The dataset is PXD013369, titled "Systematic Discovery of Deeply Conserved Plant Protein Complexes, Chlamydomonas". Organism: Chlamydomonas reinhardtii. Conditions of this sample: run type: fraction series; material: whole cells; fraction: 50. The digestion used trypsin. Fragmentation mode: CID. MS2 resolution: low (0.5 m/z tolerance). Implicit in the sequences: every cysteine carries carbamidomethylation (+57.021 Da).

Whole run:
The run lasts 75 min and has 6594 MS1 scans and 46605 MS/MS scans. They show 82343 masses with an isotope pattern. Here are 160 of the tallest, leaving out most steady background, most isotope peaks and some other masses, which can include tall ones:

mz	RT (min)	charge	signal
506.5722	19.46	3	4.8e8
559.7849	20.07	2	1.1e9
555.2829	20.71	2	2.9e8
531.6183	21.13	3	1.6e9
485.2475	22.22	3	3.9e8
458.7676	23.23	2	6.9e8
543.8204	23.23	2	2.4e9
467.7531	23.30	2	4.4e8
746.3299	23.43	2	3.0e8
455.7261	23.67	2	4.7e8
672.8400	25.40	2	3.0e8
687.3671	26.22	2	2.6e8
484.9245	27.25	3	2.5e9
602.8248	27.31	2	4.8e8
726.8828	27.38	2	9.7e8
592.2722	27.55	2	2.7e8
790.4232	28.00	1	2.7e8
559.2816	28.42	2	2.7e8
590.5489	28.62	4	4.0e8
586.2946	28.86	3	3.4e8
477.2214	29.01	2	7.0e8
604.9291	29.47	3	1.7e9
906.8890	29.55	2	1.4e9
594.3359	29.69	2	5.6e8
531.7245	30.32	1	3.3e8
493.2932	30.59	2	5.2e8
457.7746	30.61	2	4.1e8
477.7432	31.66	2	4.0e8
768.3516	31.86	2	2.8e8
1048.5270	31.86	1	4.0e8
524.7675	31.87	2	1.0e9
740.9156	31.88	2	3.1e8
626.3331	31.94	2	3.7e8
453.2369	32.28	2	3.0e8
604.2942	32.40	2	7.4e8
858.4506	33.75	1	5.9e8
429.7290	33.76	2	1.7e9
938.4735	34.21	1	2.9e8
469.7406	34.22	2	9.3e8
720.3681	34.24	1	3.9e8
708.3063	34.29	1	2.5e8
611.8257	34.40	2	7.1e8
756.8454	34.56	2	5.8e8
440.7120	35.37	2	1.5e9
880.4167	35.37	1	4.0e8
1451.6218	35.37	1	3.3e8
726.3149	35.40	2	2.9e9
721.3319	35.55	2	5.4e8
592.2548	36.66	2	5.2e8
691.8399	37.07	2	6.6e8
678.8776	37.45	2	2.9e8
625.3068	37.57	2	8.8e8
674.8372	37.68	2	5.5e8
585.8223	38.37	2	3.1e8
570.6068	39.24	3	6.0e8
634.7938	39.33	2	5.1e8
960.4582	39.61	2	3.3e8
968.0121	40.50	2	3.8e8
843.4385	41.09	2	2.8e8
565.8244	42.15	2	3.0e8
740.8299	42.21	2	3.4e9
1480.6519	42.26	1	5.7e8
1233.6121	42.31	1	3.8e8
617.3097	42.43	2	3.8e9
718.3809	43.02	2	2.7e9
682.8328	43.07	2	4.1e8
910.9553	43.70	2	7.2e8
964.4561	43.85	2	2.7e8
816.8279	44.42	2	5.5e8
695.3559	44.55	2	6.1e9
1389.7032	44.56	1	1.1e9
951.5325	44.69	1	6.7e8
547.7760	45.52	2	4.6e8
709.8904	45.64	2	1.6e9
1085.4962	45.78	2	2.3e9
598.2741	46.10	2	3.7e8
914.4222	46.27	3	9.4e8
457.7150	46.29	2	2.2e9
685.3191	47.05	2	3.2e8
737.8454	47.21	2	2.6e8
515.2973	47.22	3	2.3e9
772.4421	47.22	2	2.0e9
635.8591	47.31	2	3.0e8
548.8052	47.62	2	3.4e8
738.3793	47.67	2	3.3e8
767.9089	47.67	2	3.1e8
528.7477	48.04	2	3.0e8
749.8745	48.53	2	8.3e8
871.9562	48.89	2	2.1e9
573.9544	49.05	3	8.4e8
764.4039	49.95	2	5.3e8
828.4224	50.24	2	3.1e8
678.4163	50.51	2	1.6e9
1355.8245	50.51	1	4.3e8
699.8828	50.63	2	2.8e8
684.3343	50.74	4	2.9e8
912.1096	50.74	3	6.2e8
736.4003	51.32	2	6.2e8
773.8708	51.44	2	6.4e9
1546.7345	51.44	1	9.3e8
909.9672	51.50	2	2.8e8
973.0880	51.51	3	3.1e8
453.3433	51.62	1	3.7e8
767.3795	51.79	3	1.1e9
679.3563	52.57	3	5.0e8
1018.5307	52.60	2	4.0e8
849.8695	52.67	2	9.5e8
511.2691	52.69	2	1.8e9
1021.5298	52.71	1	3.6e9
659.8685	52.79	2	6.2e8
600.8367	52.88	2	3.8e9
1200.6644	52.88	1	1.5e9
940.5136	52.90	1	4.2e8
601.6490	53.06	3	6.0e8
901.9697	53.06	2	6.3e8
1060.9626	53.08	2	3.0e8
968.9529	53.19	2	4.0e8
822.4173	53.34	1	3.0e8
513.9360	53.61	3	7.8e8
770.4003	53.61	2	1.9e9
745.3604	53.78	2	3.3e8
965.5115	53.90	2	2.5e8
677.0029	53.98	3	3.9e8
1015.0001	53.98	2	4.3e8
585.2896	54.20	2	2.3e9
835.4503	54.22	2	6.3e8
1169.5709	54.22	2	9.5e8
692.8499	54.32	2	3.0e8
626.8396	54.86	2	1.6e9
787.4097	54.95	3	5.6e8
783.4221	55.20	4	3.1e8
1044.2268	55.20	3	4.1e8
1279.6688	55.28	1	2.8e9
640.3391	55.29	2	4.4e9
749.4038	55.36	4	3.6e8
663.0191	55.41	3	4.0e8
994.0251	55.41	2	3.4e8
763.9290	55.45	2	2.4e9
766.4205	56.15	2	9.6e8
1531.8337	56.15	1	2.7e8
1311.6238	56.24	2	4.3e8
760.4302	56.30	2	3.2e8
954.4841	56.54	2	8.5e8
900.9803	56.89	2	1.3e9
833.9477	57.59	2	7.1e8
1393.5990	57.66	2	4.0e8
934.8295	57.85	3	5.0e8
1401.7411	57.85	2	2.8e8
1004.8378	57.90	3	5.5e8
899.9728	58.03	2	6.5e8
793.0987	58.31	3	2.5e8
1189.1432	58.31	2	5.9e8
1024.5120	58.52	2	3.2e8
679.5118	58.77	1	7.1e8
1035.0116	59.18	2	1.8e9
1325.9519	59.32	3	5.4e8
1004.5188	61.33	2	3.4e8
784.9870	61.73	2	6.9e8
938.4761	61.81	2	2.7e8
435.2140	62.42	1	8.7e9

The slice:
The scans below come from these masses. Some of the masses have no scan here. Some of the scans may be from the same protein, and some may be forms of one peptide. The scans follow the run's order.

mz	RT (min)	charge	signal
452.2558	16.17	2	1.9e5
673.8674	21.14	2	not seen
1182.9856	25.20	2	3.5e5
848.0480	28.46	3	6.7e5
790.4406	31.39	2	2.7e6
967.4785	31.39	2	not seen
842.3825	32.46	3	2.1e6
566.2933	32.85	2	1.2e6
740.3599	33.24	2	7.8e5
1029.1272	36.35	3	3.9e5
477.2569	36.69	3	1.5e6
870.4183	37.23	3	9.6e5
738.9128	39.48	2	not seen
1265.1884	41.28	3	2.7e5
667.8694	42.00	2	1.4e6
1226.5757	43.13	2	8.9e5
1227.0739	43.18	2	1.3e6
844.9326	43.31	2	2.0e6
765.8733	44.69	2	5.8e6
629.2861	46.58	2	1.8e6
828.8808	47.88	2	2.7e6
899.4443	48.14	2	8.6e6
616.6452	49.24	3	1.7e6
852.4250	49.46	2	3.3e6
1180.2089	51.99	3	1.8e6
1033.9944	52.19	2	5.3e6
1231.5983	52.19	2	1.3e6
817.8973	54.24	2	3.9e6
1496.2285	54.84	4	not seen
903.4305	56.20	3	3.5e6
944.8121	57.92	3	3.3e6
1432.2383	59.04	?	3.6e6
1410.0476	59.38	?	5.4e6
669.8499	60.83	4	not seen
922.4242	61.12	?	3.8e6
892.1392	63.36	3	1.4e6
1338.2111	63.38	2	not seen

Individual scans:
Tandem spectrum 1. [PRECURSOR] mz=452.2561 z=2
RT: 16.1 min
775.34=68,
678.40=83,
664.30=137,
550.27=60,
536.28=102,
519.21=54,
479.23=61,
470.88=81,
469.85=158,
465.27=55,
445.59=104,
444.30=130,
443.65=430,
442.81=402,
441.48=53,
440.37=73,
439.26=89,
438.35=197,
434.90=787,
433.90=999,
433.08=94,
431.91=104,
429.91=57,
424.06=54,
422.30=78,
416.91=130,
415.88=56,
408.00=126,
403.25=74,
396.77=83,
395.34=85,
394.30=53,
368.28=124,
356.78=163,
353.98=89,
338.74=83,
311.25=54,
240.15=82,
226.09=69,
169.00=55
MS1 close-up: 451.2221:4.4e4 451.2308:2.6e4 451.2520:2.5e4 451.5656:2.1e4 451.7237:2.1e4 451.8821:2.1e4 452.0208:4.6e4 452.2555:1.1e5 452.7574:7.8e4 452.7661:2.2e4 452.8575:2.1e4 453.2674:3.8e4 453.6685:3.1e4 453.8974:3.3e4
Candidate: APAPPTPPR (prob. 40%)
Marked peaks:
664.30,y(6)
368.28,y(7) 2+
169.00,b(2)
240.15,b(3)
433.90,b(5)
550.27,y(5)-NH3
442.81,prec-H2O 2+

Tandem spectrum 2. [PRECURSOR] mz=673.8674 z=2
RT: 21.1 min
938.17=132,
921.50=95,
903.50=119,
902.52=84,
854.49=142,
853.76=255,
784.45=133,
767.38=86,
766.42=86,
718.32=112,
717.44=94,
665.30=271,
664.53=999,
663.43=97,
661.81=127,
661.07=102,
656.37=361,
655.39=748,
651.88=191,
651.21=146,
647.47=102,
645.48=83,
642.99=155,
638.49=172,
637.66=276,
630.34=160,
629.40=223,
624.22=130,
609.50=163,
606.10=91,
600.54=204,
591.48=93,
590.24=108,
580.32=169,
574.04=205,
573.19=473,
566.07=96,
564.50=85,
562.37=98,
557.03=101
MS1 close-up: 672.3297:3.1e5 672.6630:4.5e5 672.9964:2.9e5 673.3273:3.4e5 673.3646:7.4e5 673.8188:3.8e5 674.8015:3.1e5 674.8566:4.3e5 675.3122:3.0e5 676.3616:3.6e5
Candidate: KSDLERTELQK (prob. 95%)
Marked peaks:
903.50,y(7)
573.19,b(5)
664.53,prec-H2O 2+
574.04,b(5) M+1

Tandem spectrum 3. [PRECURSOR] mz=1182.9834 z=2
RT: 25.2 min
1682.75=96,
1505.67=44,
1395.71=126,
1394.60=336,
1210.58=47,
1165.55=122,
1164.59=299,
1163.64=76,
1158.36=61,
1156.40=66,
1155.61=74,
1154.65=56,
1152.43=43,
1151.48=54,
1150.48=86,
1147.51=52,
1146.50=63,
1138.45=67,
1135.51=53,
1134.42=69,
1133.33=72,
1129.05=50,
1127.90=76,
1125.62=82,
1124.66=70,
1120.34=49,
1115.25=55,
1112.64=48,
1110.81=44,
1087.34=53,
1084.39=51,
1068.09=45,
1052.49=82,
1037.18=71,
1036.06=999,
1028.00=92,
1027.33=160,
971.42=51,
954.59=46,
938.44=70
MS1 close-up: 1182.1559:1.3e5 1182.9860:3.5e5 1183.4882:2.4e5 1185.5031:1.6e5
Candidate: YMPYQCQPSSANGGSSTCNQK (prob. 90%)
Marked peaks:
938.44,y(9)
1052.49,y(10)
1210.58,y(12)
1394.60,y(14)
1682.75,y(16)
1036.06,y(19) 2+
971.42,b(7)
1155.61,b(9)
1505.67,y(15)-NH3
1138.45,b(9)-NH3
1395.71,y(14) M+1

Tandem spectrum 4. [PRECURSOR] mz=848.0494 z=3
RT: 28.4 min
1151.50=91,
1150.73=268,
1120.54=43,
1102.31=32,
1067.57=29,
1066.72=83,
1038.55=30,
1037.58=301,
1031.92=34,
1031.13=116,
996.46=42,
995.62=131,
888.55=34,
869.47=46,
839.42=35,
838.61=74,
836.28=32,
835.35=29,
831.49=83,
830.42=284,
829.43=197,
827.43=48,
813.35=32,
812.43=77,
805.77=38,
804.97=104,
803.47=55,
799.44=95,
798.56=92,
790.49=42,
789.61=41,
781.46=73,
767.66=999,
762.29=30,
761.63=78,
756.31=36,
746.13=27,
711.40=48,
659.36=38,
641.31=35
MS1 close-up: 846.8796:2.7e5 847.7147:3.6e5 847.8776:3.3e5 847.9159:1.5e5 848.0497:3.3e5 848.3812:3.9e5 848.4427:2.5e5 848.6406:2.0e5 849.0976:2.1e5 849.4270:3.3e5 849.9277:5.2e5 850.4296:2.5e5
Candidate: GALPAAASQNNGAAM[+15.9949]DTDEAEEVHR isolated at M+1 (prob. 45%); alternatively GALPAAASQNN[+0.9840]GAAM[+15.9949]DTDEAEEVHR (prob. 30%)
The extra dalton could be deamidation or an isotope peak.
Marked peaks (top candidate):
869.47,y(7)
1031.13,y(19) 2+
1066.72,y(20) 2+
1102.31,y(21) 2+
1150.73,y(22) 2+
767.66,y(22) 3+ or b(9)
995.62,b(11) or y(18) 2+

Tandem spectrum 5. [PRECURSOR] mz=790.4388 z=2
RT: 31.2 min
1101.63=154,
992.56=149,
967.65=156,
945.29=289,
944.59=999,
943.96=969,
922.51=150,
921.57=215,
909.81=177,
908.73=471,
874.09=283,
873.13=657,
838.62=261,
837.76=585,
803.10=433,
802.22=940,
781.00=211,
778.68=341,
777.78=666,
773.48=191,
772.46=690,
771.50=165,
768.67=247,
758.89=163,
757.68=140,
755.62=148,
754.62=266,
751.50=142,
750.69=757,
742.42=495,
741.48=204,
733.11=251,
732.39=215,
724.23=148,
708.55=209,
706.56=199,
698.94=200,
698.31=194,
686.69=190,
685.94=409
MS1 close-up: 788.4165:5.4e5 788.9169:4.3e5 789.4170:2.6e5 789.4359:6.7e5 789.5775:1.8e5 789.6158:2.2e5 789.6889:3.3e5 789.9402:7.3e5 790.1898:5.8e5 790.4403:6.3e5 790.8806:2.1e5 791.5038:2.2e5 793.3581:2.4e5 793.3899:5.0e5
Candidate: unknown

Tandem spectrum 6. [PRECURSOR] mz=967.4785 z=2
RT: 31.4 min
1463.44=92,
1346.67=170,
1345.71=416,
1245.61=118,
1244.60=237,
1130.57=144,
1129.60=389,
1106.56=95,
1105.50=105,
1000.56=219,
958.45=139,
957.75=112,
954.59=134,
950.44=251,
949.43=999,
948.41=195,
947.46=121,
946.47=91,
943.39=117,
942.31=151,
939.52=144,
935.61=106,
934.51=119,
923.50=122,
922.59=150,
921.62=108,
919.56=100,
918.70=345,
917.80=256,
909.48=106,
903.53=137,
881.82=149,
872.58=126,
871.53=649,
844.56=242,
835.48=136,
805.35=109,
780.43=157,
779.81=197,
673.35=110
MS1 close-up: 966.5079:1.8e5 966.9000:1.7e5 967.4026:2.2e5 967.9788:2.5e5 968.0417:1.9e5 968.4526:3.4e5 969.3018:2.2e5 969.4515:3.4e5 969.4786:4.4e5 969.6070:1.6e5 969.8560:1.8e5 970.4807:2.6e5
Candidate: VFEGGVTDEEPTKEQLR (prob. 99%)
Marked peaks:
871.53,y(7)
1000.56,y(8)
1129.60,y(9)
1244.60,y(10)
1345.71,y(11)
779.81,y(14) 2+
844.56,y(15) 2+
805.35,b(8)
934.51,b(9)
673.35,y(5) or y(11) 2+
958.45,prec-H2O 2+
872.58,y(7) M+1
1130.57,y(9) M+1
1245.61,y(10) M+1
1346.67,y(11) M+1

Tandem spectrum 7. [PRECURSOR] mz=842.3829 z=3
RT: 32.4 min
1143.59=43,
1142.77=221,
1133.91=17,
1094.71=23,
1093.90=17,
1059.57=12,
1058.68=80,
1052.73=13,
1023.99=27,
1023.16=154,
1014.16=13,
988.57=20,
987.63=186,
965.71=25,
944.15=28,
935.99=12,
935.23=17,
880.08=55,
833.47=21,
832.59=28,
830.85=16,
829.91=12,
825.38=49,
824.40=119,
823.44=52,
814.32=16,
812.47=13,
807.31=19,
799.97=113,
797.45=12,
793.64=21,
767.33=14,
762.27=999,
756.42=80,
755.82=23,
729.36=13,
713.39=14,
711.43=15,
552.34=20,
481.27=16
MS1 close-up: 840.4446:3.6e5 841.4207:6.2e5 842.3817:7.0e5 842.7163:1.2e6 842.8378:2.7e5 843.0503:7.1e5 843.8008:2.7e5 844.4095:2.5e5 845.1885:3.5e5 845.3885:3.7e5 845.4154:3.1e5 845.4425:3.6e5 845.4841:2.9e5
Candidate: GALPAAASQNNGAAMDTDEAEEVHR (prob. 90%)
Marked peaks:
880.08,y(16) 2+
944.15,y(17) 2+
987.63,y(18) 2+
1023.16,y(19) 2+
1058.68,y(20) 2+
1142.77,y(22) 2+
799.97,y(23) 3+
552.34,b(7)
762.27,y(22) 3+ or b(17)-H2O 2+

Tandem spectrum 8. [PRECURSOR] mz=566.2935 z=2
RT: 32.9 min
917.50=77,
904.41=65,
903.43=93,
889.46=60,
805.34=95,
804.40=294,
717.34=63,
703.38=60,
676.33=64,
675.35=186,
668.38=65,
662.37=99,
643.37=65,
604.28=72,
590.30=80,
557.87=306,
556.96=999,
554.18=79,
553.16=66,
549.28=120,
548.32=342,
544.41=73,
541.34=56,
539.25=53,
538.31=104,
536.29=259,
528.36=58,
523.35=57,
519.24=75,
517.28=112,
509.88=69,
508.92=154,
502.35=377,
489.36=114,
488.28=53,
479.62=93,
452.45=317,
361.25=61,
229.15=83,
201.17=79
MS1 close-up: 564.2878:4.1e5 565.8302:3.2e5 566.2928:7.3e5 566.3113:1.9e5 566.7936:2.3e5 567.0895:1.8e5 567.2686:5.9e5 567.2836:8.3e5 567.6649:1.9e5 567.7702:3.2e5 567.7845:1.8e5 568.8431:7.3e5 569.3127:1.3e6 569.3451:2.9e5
Candidate: DLVEADKWR (prob. 99%)
Marked peaks:
361.25,y(2)
489.36,y(3)
604.28,y(4)
675.35,y(5)
804.40,y(6)
903.43,y(7)
452.45,y(7) 2+
508.92,y(8) 2+
229.15,b(2)
528.36,b(5)
643.37,b(6)
201.17,a(2)
556.96,prec-H2O 2+
676.33,y(5) M+1
805.34,y(6) M+1
904.41,y(7) M+1

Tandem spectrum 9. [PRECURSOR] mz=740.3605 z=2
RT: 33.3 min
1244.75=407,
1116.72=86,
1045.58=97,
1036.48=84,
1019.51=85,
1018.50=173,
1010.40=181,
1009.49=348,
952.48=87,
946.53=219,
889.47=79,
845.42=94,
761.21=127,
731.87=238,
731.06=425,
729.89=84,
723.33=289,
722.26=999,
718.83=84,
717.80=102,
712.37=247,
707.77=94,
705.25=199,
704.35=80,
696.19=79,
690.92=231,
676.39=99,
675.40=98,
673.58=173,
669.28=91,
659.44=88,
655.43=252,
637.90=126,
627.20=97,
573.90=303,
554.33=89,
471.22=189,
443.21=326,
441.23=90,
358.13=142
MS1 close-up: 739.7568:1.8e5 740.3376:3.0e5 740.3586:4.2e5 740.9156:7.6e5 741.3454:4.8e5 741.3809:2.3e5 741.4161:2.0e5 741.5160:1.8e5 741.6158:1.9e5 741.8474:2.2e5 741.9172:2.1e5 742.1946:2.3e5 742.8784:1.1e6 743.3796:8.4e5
Candidate: VAYHGFEELSAEK (prob. 99%)
Marked peaks:
676.39,y(6)
952.48,y(8)
1009.49,y(9)
573.90,y(10) 2+
655.43,y(11) 2+
690.92,y(12) 2+
471.22,b(4)
675.40,b(6)
659.44,y(6)-NH3
443.21,a(4)
1018.50,a(9)
731.06,prec-H2O 2+
1010.40,y(9) M+1

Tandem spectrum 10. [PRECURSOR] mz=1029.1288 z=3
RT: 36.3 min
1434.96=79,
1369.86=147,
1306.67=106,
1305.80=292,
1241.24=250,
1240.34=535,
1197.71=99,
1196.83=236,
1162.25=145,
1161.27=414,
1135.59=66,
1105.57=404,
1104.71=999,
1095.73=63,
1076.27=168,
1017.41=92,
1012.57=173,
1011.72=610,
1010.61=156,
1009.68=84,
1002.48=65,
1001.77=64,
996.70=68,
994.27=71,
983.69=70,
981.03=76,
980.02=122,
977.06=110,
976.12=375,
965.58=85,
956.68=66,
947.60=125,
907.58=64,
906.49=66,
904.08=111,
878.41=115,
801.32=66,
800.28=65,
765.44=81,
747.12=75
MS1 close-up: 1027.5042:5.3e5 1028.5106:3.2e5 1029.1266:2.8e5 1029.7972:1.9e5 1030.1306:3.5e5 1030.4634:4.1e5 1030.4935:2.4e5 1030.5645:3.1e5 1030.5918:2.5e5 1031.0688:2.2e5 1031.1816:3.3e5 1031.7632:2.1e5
Candidate: FAEQMSALGEAGSGNSEGGDGVKGEGVSEGSGK (prob. 90%)
Marked peaks:
906.49,y(10)
904.08,y(20) 2+
947.60,y(21) 2+
976.12,y(22) 2+
1011.72,y(23) 2+
1076.27,y(24) 2+
1104.71,y(25) 2+
1161.27,y(26) 2+
1196.83,y(27) 2+
1240.34,y(28) 2+
956.68,y(31) 3+
765.44,b(7)
878.41,b(8)
1135.59,b(11)
1095.73,y(25)-H2O 2+
1305.80,y(14) or y(29) 2+
1369.86,y(30) 2+ or b(29) 2+

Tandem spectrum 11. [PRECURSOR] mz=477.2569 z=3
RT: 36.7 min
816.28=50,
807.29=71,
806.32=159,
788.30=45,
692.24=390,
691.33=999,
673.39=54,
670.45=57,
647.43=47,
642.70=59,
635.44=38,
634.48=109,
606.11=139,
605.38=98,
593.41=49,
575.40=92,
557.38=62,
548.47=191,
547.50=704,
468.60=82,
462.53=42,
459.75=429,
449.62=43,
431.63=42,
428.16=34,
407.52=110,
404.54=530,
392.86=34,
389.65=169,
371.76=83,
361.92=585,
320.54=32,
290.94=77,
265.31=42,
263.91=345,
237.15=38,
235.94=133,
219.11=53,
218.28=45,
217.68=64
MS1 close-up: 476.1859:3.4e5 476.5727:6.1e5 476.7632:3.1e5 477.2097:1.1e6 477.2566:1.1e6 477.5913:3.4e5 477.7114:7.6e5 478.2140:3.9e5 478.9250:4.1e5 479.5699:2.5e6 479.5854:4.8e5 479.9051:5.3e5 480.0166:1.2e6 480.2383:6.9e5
Candidate: not identified

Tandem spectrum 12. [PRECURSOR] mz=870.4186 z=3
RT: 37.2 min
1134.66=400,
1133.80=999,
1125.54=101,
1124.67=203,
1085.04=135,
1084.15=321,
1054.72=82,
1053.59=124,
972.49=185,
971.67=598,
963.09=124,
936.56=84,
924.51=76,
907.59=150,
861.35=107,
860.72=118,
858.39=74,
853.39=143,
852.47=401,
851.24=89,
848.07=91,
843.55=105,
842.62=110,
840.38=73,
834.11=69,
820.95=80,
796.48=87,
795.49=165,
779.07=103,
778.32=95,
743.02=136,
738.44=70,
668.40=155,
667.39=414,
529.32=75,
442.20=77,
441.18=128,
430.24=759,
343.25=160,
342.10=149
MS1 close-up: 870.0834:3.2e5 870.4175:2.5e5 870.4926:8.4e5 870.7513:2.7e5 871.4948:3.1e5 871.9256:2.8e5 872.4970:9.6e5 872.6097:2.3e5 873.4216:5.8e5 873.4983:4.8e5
Candidate: RQQADGAEQADAGWAEEGAPGAVPVK isolated at M+1 (prob. 90%)
Marked peaks:
343.25,y(3)
667.39,y(7)
738.44,y(8)
795.49,y(9)
924.51,y(10)
1053.59,y(11)
743.02,b(14) 2+
778.32,b(15) 2+
907.59,b(17) 2+
971.67,b(19) 2+
1084.15,b(22) 2+
1133.80,b(23) 2+
834.11,b(16)-H2O 2+
1124.67,y(12) or b(23)-H2O 2+
668.40,y(7) M+1
796.48,y(9) M+1
1054.72,y(11) M+1

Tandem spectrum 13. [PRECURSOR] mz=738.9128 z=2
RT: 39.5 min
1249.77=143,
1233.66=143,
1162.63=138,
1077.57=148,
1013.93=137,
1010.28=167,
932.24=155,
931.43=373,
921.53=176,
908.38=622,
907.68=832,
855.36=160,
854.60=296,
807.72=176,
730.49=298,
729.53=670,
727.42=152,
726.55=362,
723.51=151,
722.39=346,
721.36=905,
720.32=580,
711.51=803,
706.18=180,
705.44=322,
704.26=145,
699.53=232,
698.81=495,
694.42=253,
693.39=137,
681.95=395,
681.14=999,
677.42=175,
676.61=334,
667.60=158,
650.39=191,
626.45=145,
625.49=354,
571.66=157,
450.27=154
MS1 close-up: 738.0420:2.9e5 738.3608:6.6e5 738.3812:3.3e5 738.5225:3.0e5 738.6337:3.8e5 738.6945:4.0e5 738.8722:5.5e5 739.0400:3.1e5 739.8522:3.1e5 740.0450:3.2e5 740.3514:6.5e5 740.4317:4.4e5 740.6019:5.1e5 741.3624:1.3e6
Candidate: NISQLDAVHALAPK (prob. 90%)
Marked peaks:
921.53,y(9)
1249.77,y(12)
625.49,y(12) 2+
1233.66,b(12)
1162.63,y(11) or b(11)
729.53,prec-H2O 2+

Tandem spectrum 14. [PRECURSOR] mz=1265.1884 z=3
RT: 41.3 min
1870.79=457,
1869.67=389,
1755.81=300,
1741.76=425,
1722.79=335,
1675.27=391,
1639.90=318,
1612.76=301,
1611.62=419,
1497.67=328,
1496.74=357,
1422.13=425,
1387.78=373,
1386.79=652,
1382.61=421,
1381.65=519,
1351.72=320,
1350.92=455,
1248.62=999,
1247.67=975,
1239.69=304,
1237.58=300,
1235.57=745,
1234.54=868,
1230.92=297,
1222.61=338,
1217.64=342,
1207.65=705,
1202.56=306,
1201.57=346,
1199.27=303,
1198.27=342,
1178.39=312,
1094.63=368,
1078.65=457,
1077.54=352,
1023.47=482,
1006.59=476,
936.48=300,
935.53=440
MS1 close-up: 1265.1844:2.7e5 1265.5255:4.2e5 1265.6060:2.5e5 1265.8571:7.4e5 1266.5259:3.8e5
Candidate: QRPAAGSAAAAAAGEEEEAGEEEDDFGDDDDEAAAEAR (prob. 60%)
Marked peaks:
1234.54,y(12)
1381.65,y(13)
1496.74,y(14)
1611.62,y(15)
1869.67,y(17)
1350.92,y(25) 2+
1222.61,y(37) 3+
1094.63,b(13)
935.53,y(17) 2+ or b(11)-NH3
1235.57,y(12) M+1
1382.61,y(13) M+1
1497.67,y(14) M+1
1612.76,y(15) M+1
1870.79,y(17) M+1

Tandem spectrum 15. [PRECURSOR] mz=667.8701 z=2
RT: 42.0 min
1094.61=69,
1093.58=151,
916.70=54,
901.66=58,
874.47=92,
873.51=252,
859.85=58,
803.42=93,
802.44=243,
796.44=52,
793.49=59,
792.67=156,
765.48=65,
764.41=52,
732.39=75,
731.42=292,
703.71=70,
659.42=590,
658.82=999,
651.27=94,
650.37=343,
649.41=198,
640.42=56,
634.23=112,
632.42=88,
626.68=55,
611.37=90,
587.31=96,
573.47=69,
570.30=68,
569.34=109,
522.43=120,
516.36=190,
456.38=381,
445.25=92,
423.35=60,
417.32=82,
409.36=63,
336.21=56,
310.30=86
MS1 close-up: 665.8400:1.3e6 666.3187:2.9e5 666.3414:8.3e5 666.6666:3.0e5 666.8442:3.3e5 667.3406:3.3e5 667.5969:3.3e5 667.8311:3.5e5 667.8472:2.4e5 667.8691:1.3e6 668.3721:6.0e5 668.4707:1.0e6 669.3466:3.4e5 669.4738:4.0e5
Candidate: QLGYAAGTAIELK (prob. 90%)
Marked peaks:
573.47,y(5)
731.42,y(7)
802.44,y(8)
873.51,y(9)
1093.58,y(11)
445.25,b(4)-NH3
516.36,b(5)-NH3
587.31,b(6)-NH3
658.82,prec-H2O 2+
732.39,y(7) M+1
803.42,y(8) M+1
874.47,y(9) M+1
1094.61,y(11) M+1

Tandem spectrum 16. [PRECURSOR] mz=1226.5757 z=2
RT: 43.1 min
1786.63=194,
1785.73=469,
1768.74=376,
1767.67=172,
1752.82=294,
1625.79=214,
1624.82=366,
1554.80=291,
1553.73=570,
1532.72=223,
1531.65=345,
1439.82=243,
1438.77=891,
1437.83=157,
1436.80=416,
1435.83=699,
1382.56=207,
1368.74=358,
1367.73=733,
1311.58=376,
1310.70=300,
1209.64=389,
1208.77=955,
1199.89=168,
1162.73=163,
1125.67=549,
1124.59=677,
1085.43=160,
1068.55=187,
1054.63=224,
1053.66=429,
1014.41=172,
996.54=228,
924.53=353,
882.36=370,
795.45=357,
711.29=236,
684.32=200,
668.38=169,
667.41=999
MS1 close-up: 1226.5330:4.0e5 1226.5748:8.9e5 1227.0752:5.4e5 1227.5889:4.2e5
Candidate: QQADGAEQADAGWAEEGAPGAVPVK (prob. 99%)
Marked peaks:
667.41,y(7)
795.45,y(9)
924.53,y(10)
1053.66,y(11)
1124.59,y(12)
1310.70,y(13)
1367.73,y(14)
684.32,y(14) 2+
1438.77,y(15)
1553.73,y(16)
1624.82,y(17)
1752.82,y(18)
1162.73,y(24) 2+
1014.41,b(10)
1085.43,b(11)
1785.73,b(18)
882.36,b(9)-NH3
1068.55,b(11)-NH3
1311.58,b(13)-NH3
1382.56,b(14)-NH3
1767.67,b(18)-H2O
1768.74,b(18)-NH3
996.54,b(10)-H2O or y(21)-H2O 2+
668.38,y(7) M+1
1054.63,y(11) M+1
1125.67,y(12) M+1
1368.74,y(14) M+1
1439.82,y(15) M+1
1554.80,y(16) M+1
1625.79,y(17) M+1
1786.63,b(18) M+1

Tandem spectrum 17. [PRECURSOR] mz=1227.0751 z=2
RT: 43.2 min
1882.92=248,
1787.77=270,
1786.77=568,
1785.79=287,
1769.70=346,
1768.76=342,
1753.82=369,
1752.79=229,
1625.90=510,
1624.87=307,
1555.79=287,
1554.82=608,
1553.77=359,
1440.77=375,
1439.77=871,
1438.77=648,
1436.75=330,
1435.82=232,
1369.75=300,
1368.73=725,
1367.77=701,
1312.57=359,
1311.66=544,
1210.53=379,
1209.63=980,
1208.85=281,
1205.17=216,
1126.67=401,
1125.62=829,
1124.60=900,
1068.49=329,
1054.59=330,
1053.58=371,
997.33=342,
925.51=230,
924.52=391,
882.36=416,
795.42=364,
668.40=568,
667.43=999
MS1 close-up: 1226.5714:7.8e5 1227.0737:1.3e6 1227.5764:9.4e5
Candidate: QQADGAEQADAGWAEEGAPGAVPVK isolated at M+1 (prob. 70%); alternatively QQADGAEQ[+0.9840]ADAGWAEEGAPGAVPVK (prob. 10%)
The extra dalton could be deamidation or an isotope peak.
Marked peaks (top candidate):
667.43,y(7)
795.42,y(9)
924.52,y(10)
1053.58,y(11)
1124.60,y(12)
1367.77,y(14)
1438.77,y(15)
1553.77,y(16)
1624.87,y(17)
1752.79,y(18)
1785.79,b(18)
1882.92,b(19)
882.36,b(9)-NH3
997.33,b(10)-NH3
1068.49,b(11)-NH3
1768.76,b(18)-NH3
668.40,y(7) M+1
925.51,y(10) M+1
1368.73,y(14) M+1
1769.70,b(18)-NH3 M+1

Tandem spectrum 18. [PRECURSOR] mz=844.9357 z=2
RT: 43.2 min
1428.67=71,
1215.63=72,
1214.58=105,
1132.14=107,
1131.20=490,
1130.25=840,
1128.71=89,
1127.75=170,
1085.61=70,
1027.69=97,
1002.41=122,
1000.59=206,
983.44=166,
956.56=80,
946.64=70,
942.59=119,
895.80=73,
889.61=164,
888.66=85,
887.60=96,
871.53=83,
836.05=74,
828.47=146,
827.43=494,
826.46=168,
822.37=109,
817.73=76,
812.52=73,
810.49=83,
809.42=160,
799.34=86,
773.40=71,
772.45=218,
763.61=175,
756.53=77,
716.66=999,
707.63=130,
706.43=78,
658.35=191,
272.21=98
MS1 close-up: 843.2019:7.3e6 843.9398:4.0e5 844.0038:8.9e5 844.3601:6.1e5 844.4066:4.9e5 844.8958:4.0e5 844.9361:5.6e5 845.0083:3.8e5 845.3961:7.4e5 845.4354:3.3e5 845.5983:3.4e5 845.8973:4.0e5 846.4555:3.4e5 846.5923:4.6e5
Candidate: TGVPTGSFAVNPVTGER (prob. 70%)
Marked peaks:
658.35,y(6)
772.45,y(7)
871.53,y(8)
942.59,y(9)
716.66,y(14) 2+
707.63,y(14)-H2O 2+
889.61,a(10)
836.05,prec-H2O 2+
773.40,y(7) M+1

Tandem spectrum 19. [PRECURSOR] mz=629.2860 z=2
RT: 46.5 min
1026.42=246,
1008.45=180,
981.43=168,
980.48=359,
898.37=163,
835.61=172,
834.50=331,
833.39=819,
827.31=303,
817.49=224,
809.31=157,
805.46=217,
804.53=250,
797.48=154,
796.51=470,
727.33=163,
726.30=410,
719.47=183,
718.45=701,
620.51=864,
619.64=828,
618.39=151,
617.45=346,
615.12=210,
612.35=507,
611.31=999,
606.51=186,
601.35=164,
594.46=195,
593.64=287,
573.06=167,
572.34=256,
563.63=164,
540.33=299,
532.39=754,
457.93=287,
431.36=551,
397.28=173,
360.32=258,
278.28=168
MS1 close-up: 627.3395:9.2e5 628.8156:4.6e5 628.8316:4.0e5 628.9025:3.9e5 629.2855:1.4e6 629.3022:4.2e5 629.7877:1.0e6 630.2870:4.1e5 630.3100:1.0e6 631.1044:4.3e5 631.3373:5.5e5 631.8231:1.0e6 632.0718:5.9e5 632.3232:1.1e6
Candidate: GGYFDWTAQGR (prob. 99%)
Marked peaks:
360.32,y(3)
431.36,y(4)
532.39,y(5)
718.45,y(6)
833.39,y(7)
980.48,y(8)
572.34,y(9) 2+
278.28,b(3)
540.33,b(5)
726.30,b(6)
827.31,b(7)
898.37,b(8)
1026.42,b(9)
809.31,b(7)-H2O
1008.45,b(9)-H2O
397.28,a(4)
620.51,prec-H2O 2+
719.47,y(6) M+1
727.33,b(6) M+1
834.50,y(7) M+1
981.43,y(8) M+1

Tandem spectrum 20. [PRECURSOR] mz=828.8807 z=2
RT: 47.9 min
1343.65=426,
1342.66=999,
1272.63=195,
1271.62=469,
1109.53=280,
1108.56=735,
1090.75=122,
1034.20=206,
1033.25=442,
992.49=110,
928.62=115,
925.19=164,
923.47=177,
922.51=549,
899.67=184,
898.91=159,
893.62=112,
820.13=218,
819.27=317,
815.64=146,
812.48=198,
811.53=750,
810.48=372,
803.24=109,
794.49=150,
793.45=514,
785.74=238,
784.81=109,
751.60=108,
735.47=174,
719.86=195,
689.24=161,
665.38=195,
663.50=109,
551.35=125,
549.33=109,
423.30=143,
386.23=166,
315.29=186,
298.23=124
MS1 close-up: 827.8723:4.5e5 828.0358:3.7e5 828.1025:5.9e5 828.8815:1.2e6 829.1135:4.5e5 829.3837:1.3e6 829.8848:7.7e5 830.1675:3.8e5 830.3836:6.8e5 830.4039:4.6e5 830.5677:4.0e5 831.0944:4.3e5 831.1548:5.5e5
Candidate: WQAYWEQNQTFR (prob. 99%)
Marked peaks:
423.30,y(3)
551.35,y(4)
665.38,y(5)
793.45,y(6)
922.51,y(7)
1108.56,y(8)
1271.62,y(9)
1342.66,y(10)
315.29,b(2)
386.23,b(3)
549.33,b(4)
735.47,b(5)
992.49,b(7)
298.23,b(2)-NH3
794.49,y(6) M+1
923.47,y(7) M+1
1109.53,y(8) M+1
1272.63,y(9) M+1
1343.65,y(10) M+1

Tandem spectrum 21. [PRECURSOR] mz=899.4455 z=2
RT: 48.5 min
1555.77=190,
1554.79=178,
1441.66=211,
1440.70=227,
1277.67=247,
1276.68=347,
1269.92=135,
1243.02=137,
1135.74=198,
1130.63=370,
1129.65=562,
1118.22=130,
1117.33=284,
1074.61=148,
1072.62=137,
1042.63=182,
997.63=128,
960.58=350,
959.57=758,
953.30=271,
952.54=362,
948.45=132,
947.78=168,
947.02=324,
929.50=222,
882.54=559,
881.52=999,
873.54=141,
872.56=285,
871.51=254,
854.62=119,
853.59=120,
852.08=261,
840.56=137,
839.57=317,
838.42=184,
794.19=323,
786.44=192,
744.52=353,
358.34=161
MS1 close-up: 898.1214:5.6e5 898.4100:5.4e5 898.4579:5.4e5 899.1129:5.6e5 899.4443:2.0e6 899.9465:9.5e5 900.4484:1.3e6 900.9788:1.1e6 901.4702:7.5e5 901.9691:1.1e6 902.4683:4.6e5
Candidate: VGYAMFGISQGTEVNPK (prob. 99%)
Marked peaks:
358.34,y(3)
744.52,y(7)
872.56,y(8)
959.57,y(9)
1072.62,y(10)
1129.65,y(11)
1276.68,y(12)
839.57,b(8)
1440.70,b(14)
1554.79,b(15)
840.56,b(8) M+1
873.54,y(8) M+1
960.58,y(9) M+1
1130.63,y(11) M+1
1277.67,y(12) M+1
1441.66,b(14) M+1
1555.77,b(15) M+1

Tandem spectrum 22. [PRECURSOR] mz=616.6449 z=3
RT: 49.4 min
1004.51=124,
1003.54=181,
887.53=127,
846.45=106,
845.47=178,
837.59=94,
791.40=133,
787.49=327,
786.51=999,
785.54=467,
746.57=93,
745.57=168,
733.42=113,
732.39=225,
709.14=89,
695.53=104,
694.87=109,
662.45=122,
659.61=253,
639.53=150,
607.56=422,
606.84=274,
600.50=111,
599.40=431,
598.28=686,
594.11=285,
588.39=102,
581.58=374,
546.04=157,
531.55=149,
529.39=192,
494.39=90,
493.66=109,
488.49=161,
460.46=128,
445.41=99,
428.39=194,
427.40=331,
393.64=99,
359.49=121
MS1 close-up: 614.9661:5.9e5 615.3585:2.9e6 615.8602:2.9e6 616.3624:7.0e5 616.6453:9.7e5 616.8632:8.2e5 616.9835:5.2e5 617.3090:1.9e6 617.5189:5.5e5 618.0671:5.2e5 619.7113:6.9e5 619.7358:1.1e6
Candidate: FRPTSPGGWAEMATALR (prob. 99%)
Marked peaks:
359.49,y(3)
460.46,y(4)
531.55,y(5)
662.45,y(6)
791.40,y(7)
581.58,y(11) 2+
529.39,b(10) 2+
594.11,b(11) 2+
659.61,b(12) 2+
694.87,b(13) 2+
745.57,b(14) 2+
837.59,b(16) 2+

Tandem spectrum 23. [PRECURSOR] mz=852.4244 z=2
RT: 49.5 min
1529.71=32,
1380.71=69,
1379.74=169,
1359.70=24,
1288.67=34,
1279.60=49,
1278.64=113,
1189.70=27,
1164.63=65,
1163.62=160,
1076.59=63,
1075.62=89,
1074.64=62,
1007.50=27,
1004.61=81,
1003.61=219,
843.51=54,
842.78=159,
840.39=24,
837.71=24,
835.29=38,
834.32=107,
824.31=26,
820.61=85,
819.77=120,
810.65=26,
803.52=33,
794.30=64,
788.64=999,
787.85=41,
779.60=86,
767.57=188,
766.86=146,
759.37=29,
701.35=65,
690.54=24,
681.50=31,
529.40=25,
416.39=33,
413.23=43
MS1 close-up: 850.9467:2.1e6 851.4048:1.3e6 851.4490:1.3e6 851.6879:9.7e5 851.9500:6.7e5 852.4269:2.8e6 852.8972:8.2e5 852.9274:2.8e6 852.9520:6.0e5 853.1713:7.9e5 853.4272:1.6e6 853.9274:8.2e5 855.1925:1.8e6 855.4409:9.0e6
Candidate: GAPVTDCPFTEIAAVR (prob. 99%)
Marked peaks:
416.39,y(4)
529.40,y(5)
759.37,y(7)
1003.61,y(9)
1163.62,y(10)
1278.64,y(11)
1379.74,y(12)
690.54,y(12) 2+
788.64,y(14) 2+
701.35,b(7)
1288.67,b(12)
1359.70,b(13)
1529.71,b(15)
681.50,y(12)-H2O 2+
779.60,y(14)-H2O 2+
843.51,prec-H2O 2+
1004.61,y(9) M+1
1164.63,y(10) M+1
1279.60,y(11) M+1
1380.71,y(12) M+1

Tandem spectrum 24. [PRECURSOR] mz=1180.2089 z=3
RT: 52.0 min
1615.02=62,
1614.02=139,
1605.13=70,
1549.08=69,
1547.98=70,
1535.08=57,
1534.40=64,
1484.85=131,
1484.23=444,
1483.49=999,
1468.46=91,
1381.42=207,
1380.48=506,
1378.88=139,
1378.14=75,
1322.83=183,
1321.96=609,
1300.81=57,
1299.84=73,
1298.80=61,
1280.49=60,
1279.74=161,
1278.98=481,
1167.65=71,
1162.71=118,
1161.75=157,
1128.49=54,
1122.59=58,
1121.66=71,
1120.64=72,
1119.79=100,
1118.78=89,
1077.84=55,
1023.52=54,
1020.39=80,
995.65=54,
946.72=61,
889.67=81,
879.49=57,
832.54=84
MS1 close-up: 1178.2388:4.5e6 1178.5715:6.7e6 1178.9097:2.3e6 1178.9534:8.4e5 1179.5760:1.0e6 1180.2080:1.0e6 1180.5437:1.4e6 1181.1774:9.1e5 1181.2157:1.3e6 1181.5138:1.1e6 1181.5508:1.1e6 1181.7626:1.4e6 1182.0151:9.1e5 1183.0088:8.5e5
Candidate: NTDNGAPIIPIDEQDMSVDMSPSDSPVDTHALR isolated at M+1 (prob. 55%)
Marked peaks:
995.65,y(9)
1321.96,y(24) 2+
1378.14,y(25) 2+
1483.49,y(27) 2+
879.49,b(9)-NH3

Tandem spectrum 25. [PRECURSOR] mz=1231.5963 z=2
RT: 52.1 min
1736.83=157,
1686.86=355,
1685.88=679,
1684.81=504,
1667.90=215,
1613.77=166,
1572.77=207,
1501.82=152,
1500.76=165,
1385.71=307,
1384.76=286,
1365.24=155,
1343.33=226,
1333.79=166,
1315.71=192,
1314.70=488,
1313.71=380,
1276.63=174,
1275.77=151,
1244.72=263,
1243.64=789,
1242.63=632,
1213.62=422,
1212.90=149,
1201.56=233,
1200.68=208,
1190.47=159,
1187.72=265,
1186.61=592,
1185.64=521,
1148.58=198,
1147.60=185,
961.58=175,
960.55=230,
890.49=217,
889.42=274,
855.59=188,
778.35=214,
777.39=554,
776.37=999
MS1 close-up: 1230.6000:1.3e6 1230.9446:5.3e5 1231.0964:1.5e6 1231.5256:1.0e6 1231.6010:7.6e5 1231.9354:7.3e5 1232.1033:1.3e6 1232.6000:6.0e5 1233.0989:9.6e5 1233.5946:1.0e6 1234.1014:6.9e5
Candidate: SEGAEVQFDLAAGPGAALPSGSCLR isolated at M+2 (prob. 85%)
Marked peaks:
776.37,y(7)
889.42,y(8)
960.55,y(9)
1185.64,y(12)
1242.63,y(13)
1313.71,y(14)
1384.76,y(15)
1147.60,b(11)
1500.76,b(16)
1684.81,b(18)
1201.56,b(12)-NH3
1667.90,b(18)-NH3
777.39,y(7) M+1
961.58,y(9) M+1
1385.71,y(15) M+1
1501.82,b(16) M+1

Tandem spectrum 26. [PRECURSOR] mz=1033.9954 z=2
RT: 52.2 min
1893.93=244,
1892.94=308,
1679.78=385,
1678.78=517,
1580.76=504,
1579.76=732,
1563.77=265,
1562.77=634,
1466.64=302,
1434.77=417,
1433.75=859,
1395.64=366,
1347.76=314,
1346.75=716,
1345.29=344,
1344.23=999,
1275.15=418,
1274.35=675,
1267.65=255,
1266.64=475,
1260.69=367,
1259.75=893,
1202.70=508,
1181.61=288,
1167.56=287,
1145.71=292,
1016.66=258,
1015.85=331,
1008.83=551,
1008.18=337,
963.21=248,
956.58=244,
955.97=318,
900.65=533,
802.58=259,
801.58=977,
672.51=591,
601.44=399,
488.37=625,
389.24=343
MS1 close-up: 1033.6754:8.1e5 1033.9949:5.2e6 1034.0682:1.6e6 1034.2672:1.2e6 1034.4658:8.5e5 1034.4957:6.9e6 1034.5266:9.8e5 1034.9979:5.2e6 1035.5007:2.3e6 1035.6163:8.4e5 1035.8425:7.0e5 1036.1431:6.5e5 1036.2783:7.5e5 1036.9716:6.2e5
Candidate: AAFSQESSGGNMVEAIVDVR (prob. 99%)
Marked peaks:
389.24,y(3)
488.37,y(4)
601.44,y(5)
672.51,y(6)
801.58,y(7)
900.65,y(8)
1145.71,y(10)
1202.70,y(11)
1259.75,y(12)
1346.75,y(13)
1433.75,y(14)
1562.77,y(15)
963.21,y(18) 2+
1167.56,b(12)
1266.64,b(13)
1395.64,b(14)
1466.64,b(15)
1579.76,b(16)
1678.78,b(17)
1892.94,b(19)
802.58,y(7) M+1
1260.69,y(12) M+1
1267.65,b(13) M+1
1347.76,y(13) M+1
1434.77,y(14) M+1
1563.77,y(15) M+1
1580.76,b(16) M+1
1679.78,b(17) M+1
1893.93,b(19) M+1

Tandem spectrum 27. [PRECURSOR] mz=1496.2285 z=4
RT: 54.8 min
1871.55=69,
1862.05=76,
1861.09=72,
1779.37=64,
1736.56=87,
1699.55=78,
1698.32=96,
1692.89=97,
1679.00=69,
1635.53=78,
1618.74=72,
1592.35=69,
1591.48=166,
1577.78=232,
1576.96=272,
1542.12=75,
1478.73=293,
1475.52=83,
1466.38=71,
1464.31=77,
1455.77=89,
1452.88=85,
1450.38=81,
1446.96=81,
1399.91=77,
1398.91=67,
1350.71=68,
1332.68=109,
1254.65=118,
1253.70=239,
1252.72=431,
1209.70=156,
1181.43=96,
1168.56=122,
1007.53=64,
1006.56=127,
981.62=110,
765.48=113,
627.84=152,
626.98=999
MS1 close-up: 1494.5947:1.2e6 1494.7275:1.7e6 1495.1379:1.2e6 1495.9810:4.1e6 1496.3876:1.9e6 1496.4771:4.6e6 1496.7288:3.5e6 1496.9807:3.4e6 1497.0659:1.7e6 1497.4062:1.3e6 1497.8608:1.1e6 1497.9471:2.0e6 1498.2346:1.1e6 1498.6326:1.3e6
Candidate: none found

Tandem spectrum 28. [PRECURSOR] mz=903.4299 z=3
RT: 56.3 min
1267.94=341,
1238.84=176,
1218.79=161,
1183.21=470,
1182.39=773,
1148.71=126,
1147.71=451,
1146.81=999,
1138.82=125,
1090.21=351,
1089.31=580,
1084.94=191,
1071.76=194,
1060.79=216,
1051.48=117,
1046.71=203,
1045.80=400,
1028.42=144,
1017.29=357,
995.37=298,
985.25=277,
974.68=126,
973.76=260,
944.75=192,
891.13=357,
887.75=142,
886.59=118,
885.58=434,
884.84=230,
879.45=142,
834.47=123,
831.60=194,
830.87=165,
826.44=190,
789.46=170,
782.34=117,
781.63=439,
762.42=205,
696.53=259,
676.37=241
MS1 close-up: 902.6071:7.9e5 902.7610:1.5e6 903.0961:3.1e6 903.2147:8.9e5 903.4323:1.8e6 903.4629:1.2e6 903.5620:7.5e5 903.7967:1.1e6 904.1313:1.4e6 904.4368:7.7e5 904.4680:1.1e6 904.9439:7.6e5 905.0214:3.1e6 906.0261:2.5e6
Candidate: ETIADSTTNIVAVHWFDFEPEER isolated at M+2 (prob. 99%)
Marked peaks:
696.53,y(10) 2+
781.63,y(12) 2+
830.87,y(13) 2+
887.75,y(14) 2+
944.75,y(15) 2+
995.37,y(16) 2+
1045.80,y(17) 2+
1146.81,y(19) 2+
1182.39,y(20) 2+
1238.84,y(21) 2+
1051.48,y(8)-NH3
1028.42,b(10)-H2O
1089.31,y(18) 2+ or b(19) 2+

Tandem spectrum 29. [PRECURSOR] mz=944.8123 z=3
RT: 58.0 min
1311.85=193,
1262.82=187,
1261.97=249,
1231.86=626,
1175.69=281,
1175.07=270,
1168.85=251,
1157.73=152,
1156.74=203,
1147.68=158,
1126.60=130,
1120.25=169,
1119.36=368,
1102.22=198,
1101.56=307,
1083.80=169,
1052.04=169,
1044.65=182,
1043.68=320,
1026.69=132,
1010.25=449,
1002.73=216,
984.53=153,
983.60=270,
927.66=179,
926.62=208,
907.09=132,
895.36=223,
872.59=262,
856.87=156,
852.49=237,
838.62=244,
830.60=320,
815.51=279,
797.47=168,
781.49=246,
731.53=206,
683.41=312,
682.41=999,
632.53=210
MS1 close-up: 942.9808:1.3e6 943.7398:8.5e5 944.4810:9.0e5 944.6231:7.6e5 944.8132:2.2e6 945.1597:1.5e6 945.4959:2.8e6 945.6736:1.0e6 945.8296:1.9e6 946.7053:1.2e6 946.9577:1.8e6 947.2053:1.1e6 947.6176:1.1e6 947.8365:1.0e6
Candidate: LPVWVADYVLGSYGSGAIMAVPGHDTR isolated at M+1 (prob. 90%)
Marked peaks:
682.41,y(6)
852.49,y(8)
983.60,y(9)
838.62,y(17) 2+
895.36,y(18) 2+
1083.80,y(21) 2+
1119.36,y(22) 2+
1168.85,y(23) 2+
1261.97,y(24) 2+
907.09,y(26) 3+
1043.68,b(9)
1156.74,b(10)
926.62,b(8)-H2O
781.49,y(7) or b(7)
683.41,y(6) M+1
984.53,y(9) M+1
1044.65,b(9) M+1
1157.73,b(10) M+1

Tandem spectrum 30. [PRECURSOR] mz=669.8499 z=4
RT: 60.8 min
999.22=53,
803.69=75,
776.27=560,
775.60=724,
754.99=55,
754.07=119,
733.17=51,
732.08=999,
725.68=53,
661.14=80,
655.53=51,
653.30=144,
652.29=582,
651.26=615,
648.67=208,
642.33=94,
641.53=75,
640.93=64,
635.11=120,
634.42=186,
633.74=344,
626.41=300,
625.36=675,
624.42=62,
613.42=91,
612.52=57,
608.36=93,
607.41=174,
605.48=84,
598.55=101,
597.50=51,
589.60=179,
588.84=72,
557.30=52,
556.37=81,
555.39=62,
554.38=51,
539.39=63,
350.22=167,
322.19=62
Candidate: YWMPVDLYVGGAEHAVLHLLYAR isolated at M+3 (prob. 55%)
Marked peaks:
754.07,y(14) 2+
803.69,y(15) 2+
999.22,y(18) 2+
732.08,y(20) 3+
775.60,y(21) 3+
350.22,b(2)
641.53,b(11) 2+
322.19,a(2)

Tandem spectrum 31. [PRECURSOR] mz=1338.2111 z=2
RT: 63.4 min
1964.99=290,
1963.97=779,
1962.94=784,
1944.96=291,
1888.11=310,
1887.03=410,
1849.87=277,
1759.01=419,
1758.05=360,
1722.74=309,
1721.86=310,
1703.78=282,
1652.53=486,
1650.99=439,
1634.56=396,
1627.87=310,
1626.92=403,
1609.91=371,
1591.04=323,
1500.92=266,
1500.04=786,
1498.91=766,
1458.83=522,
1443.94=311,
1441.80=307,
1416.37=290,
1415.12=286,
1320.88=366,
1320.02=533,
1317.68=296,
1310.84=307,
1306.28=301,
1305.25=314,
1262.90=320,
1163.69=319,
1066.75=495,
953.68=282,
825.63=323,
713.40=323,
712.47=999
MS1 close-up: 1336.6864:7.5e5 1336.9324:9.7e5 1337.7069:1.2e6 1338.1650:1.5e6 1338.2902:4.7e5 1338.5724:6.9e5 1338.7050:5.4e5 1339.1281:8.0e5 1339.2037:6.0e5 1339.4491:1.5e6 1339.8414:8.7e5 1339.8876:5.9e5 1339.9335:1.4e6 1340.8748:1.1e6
Candidate: TASGTEQIEMQGDFLLQIPELLLK isolated at M+1 (prob. 90%)
Marked peaks:
712.47,y(6)
825.63,y(7)
953.68,y(8)
1066.75,y(9)
1441.80,y(12)
1498.91,y(13)
1626.92,y(14)
1758.05,y(15)
1887.03,y(16)
1721.86,b(16)
1849.87,b(17)
1962.94,b(18)
1703.78,b(16)-H2O
1944.96,b(18)-H2O
713.40,y(6) M+1
1500.04,y(13) M+1
1627.87,y(14) M+1
1722.74,b(16) M+1
1759.01,y(15) M+1
1888.11,y(16) M+1
1963.97,b(18) M+1

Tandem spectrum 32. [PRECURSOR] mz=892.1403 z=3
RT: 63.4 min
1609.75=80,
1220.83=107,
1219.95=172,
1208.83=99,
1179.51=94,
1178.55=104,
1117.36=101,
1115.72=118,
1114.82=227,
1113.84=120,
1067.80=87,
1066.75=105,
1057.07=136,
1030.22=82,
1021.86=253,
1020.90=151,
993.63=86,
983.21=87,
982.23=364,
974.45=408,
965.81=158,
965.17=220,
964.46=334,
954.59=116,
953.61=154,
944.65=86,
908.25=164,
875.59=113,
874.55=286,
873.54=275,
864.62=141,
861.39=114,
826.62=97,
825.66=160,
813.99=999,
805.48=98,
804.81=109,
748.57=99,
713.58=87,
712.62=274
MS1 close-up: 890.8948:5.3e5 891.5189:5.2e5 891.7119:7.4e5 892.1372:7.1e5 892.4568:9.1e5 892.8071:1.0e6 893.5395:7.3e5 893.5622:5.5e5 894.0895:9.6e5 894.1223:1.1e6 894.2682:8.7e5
Candidate: TASGTEQIEMQGDFLLQIPELLLK (prob. 90%)
Marked peaks:
712.62,y(6)
825.66,y(7)
953.61,y(8)
1066.75,y(9)
813.99,y(14) 2+
748.57,b(14) 2+
861.39,b(16) 2+
982.23,b(18) 2+
1021.86,b(19)-H2O 2+
713.58,y(6) M+1
826.62,y(7) M+1
954.59,y(8) M+1
1067.80,y(9) M+1

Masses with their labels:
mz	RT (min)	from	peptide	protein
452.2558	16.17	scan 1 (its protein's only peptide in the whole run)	APAPPTPPR (only a guess)	F-box domain-containing protein (A0A2K3DS65), if the peptide is right (rests on one peptide)
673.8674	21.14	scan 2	KSDLERTELQK	leucine--tRNA ligase (A0A2K3D070)
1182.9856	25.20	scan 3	YMPYQCQPSSANGGSSTCNQK	Sulfotransferase (A0A2K3DXR0)
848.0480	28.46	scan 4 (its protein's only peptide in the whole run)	GALPAAASQNNGAAM[+15.9949]DTDEAEEVHR isolated at M+1 (only a guess)	DnaJ-like protein (A0A2K3CNY6), if the peptide is right (rests on one peptide)
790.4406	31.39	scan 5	unlabelled	-
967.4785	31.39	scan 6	VFEGGVTDEEPTKEQLR	leucine--tRNA ligase (A0A2K3D070)
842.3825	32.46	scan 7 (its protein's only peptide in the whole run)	GALPAAASQNNGAAMDTDEAEEVHR	DnaJ-like protein (A0A2K3CNY6) (rests on one peptide)
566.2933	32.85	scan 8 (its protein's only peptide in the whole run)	DLVEADKWR	Pre-mRNA-splicing factor ISY1 (A8IC04) (rests on one peptide)
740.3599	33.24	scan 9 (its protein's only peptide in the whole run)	VAYHGFEELSAEK	5'-nucleotidase (A0A2K3DBK2) (rests on one peptide)
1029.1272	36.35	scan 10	FAEQMSALGEAGSGNSEGGDGVKGEGVSEGSGK	Sulfotransferase (A0A2K3DXR0)
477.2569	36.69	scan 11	unlabelled	-
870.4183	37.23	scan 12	RQQADGAEQADAGWAEEGAPGAVPVK isolated at M+1	leucine--tRNA ligase (A0A2K3D070)
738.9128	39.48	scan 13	NISQLDAVHALAPK	S1 motif domain-containing protein (A0A2K3DF59)
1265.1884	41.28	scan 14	QRPAAGSAAAAAAGEEEEAGEEEDDFGDDDDEAAAEAR (uncertain)	S1 motif domain-containing protein (A0A2K3DF59), if the peptide is right
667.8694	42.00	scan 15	QLGYAAGTAIELK	SRCR domain-containing protein (A0A2K3E210)
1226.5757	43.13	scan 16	QQADGAEQADAGWAEEGAPGAVPVK	leucine--tRNA ligase (A0A2K3D070)
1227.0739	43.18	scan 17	QQADGAEQADAGWAEEGAPGAVPVK isolated at M+1 (uncertain)	leucine--tRNA ligase (A0A2K3D070)
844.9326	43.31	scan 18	TGVPTGSFAVNPVTGER (uncertain)	leucine--tRNA ligase (A0A2K3D070), if the peptide is right
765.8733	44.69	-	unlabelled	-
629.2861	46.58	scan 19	GGYFDWTAQGR	Rhodanese domain-containing protein (A0A2K3CSR9)
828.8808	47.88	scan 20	WQAYWEQNQTFR	leucine--tRNA ligase (A0A2K3D070)
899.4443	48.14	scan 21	VGYAMFGISQGTEVNPK	Rhodanese domain-containing protein (A0A2K3CSR9)
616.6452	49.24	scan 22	FRPTSPGGWAEMATALR	Rhodanese domain-containing protein (A0A2K3CSR9)
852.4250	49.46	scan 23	GAPVTDCPFTEIAAVR	SRCR domain-containing protein (A0A2K3E210)
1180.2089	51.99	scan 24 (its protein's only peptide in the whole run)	NTDNGAPIIPIDEQDMSVDMSPSDSPVDTHALR isolated at M+1 (uncertain)	5'-nucleotidase (A0A2K3DBK2), if the peptide is right (rests on one peptide)
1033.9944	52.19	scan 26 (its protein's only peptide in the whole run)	AAFSQESSGGNMVEAIVDVR	Uncharacterized protein (A0A2K3CT48) (rests on one peptide)
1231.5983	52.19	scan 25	SEGAEVQFDLAAGPGAALPSGSCLR isolated at M+2	leucine--tRNA ligase (A0A2K3D070)
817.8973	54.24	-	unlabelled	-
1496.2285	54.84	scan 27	unlabelled	-
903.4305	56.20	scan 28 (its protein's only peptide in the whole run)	ETIADSTTNIVAVHWFDFEPEER isolated at M+2	Uncharacterized protein (A8I8N5) (rests on one peptide)
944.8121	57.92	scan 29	LPVWVADYVLGSYGSGAIMAVPGHDTR isolated at M+1	leucine--tRNA ligase (A0A2K3D070)
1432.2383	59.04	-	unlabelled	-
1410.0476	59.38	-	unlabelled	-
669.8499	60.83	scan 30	YWMPVDLYVGGAEHAVLHLLYAR isolated at M+3 (uncertain)	leucine--tRNA ligase (A0A2K3D070), if the peptide is right
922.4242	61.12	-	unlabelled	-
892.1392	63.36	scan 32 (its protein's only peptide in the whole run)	TASGTEQIEMQGDFLLQIPELLLK	SUI1 domain-containing protein (A0A2K3DLH8) (rests on one peptide)
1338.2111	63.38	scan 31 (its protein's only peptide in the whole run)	TASGTEQIEMQGDFLLQIPELLLK isolated at M+1	SUI1 domain-containing protein (A0A2K3DLH8) (rests on one peptide)

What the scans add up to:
- Scans 2, 6, 12, 16, 17, 20, 25 and 29: 7 peptides of leucine--tRNA ligase (CHLRE_13g578451v5, A0A2K3D070). These scans cover residues 96-107, 311-335, 381-391, 411-437, 681-706 and 792-808 of its 960 residues. Scans 18 and 30 may belong here too.
- Scans 3 and 10: 2 peptides of Sulfotransferase (CHLRE_03g181000v5, A0A2K3DXR0). These scans cover residues 89-109 and 306-338 of its 346 residues.
- Scans 15 and 23: 2 peptides of SRCR domain-containing protein (CHLRE_02g097213v5, A0A2K3E210). These scans cover residues 25-37 and 96-111 of its 672 residues.
- Scans 19, 21 and 22: 3 peptides of Rhodanese domain-containing protein (CHLRE_16g650050v5, A0A2K3CSR9). These scans cover residues 68-84, 144-160 and 221-231 of its 237 residues.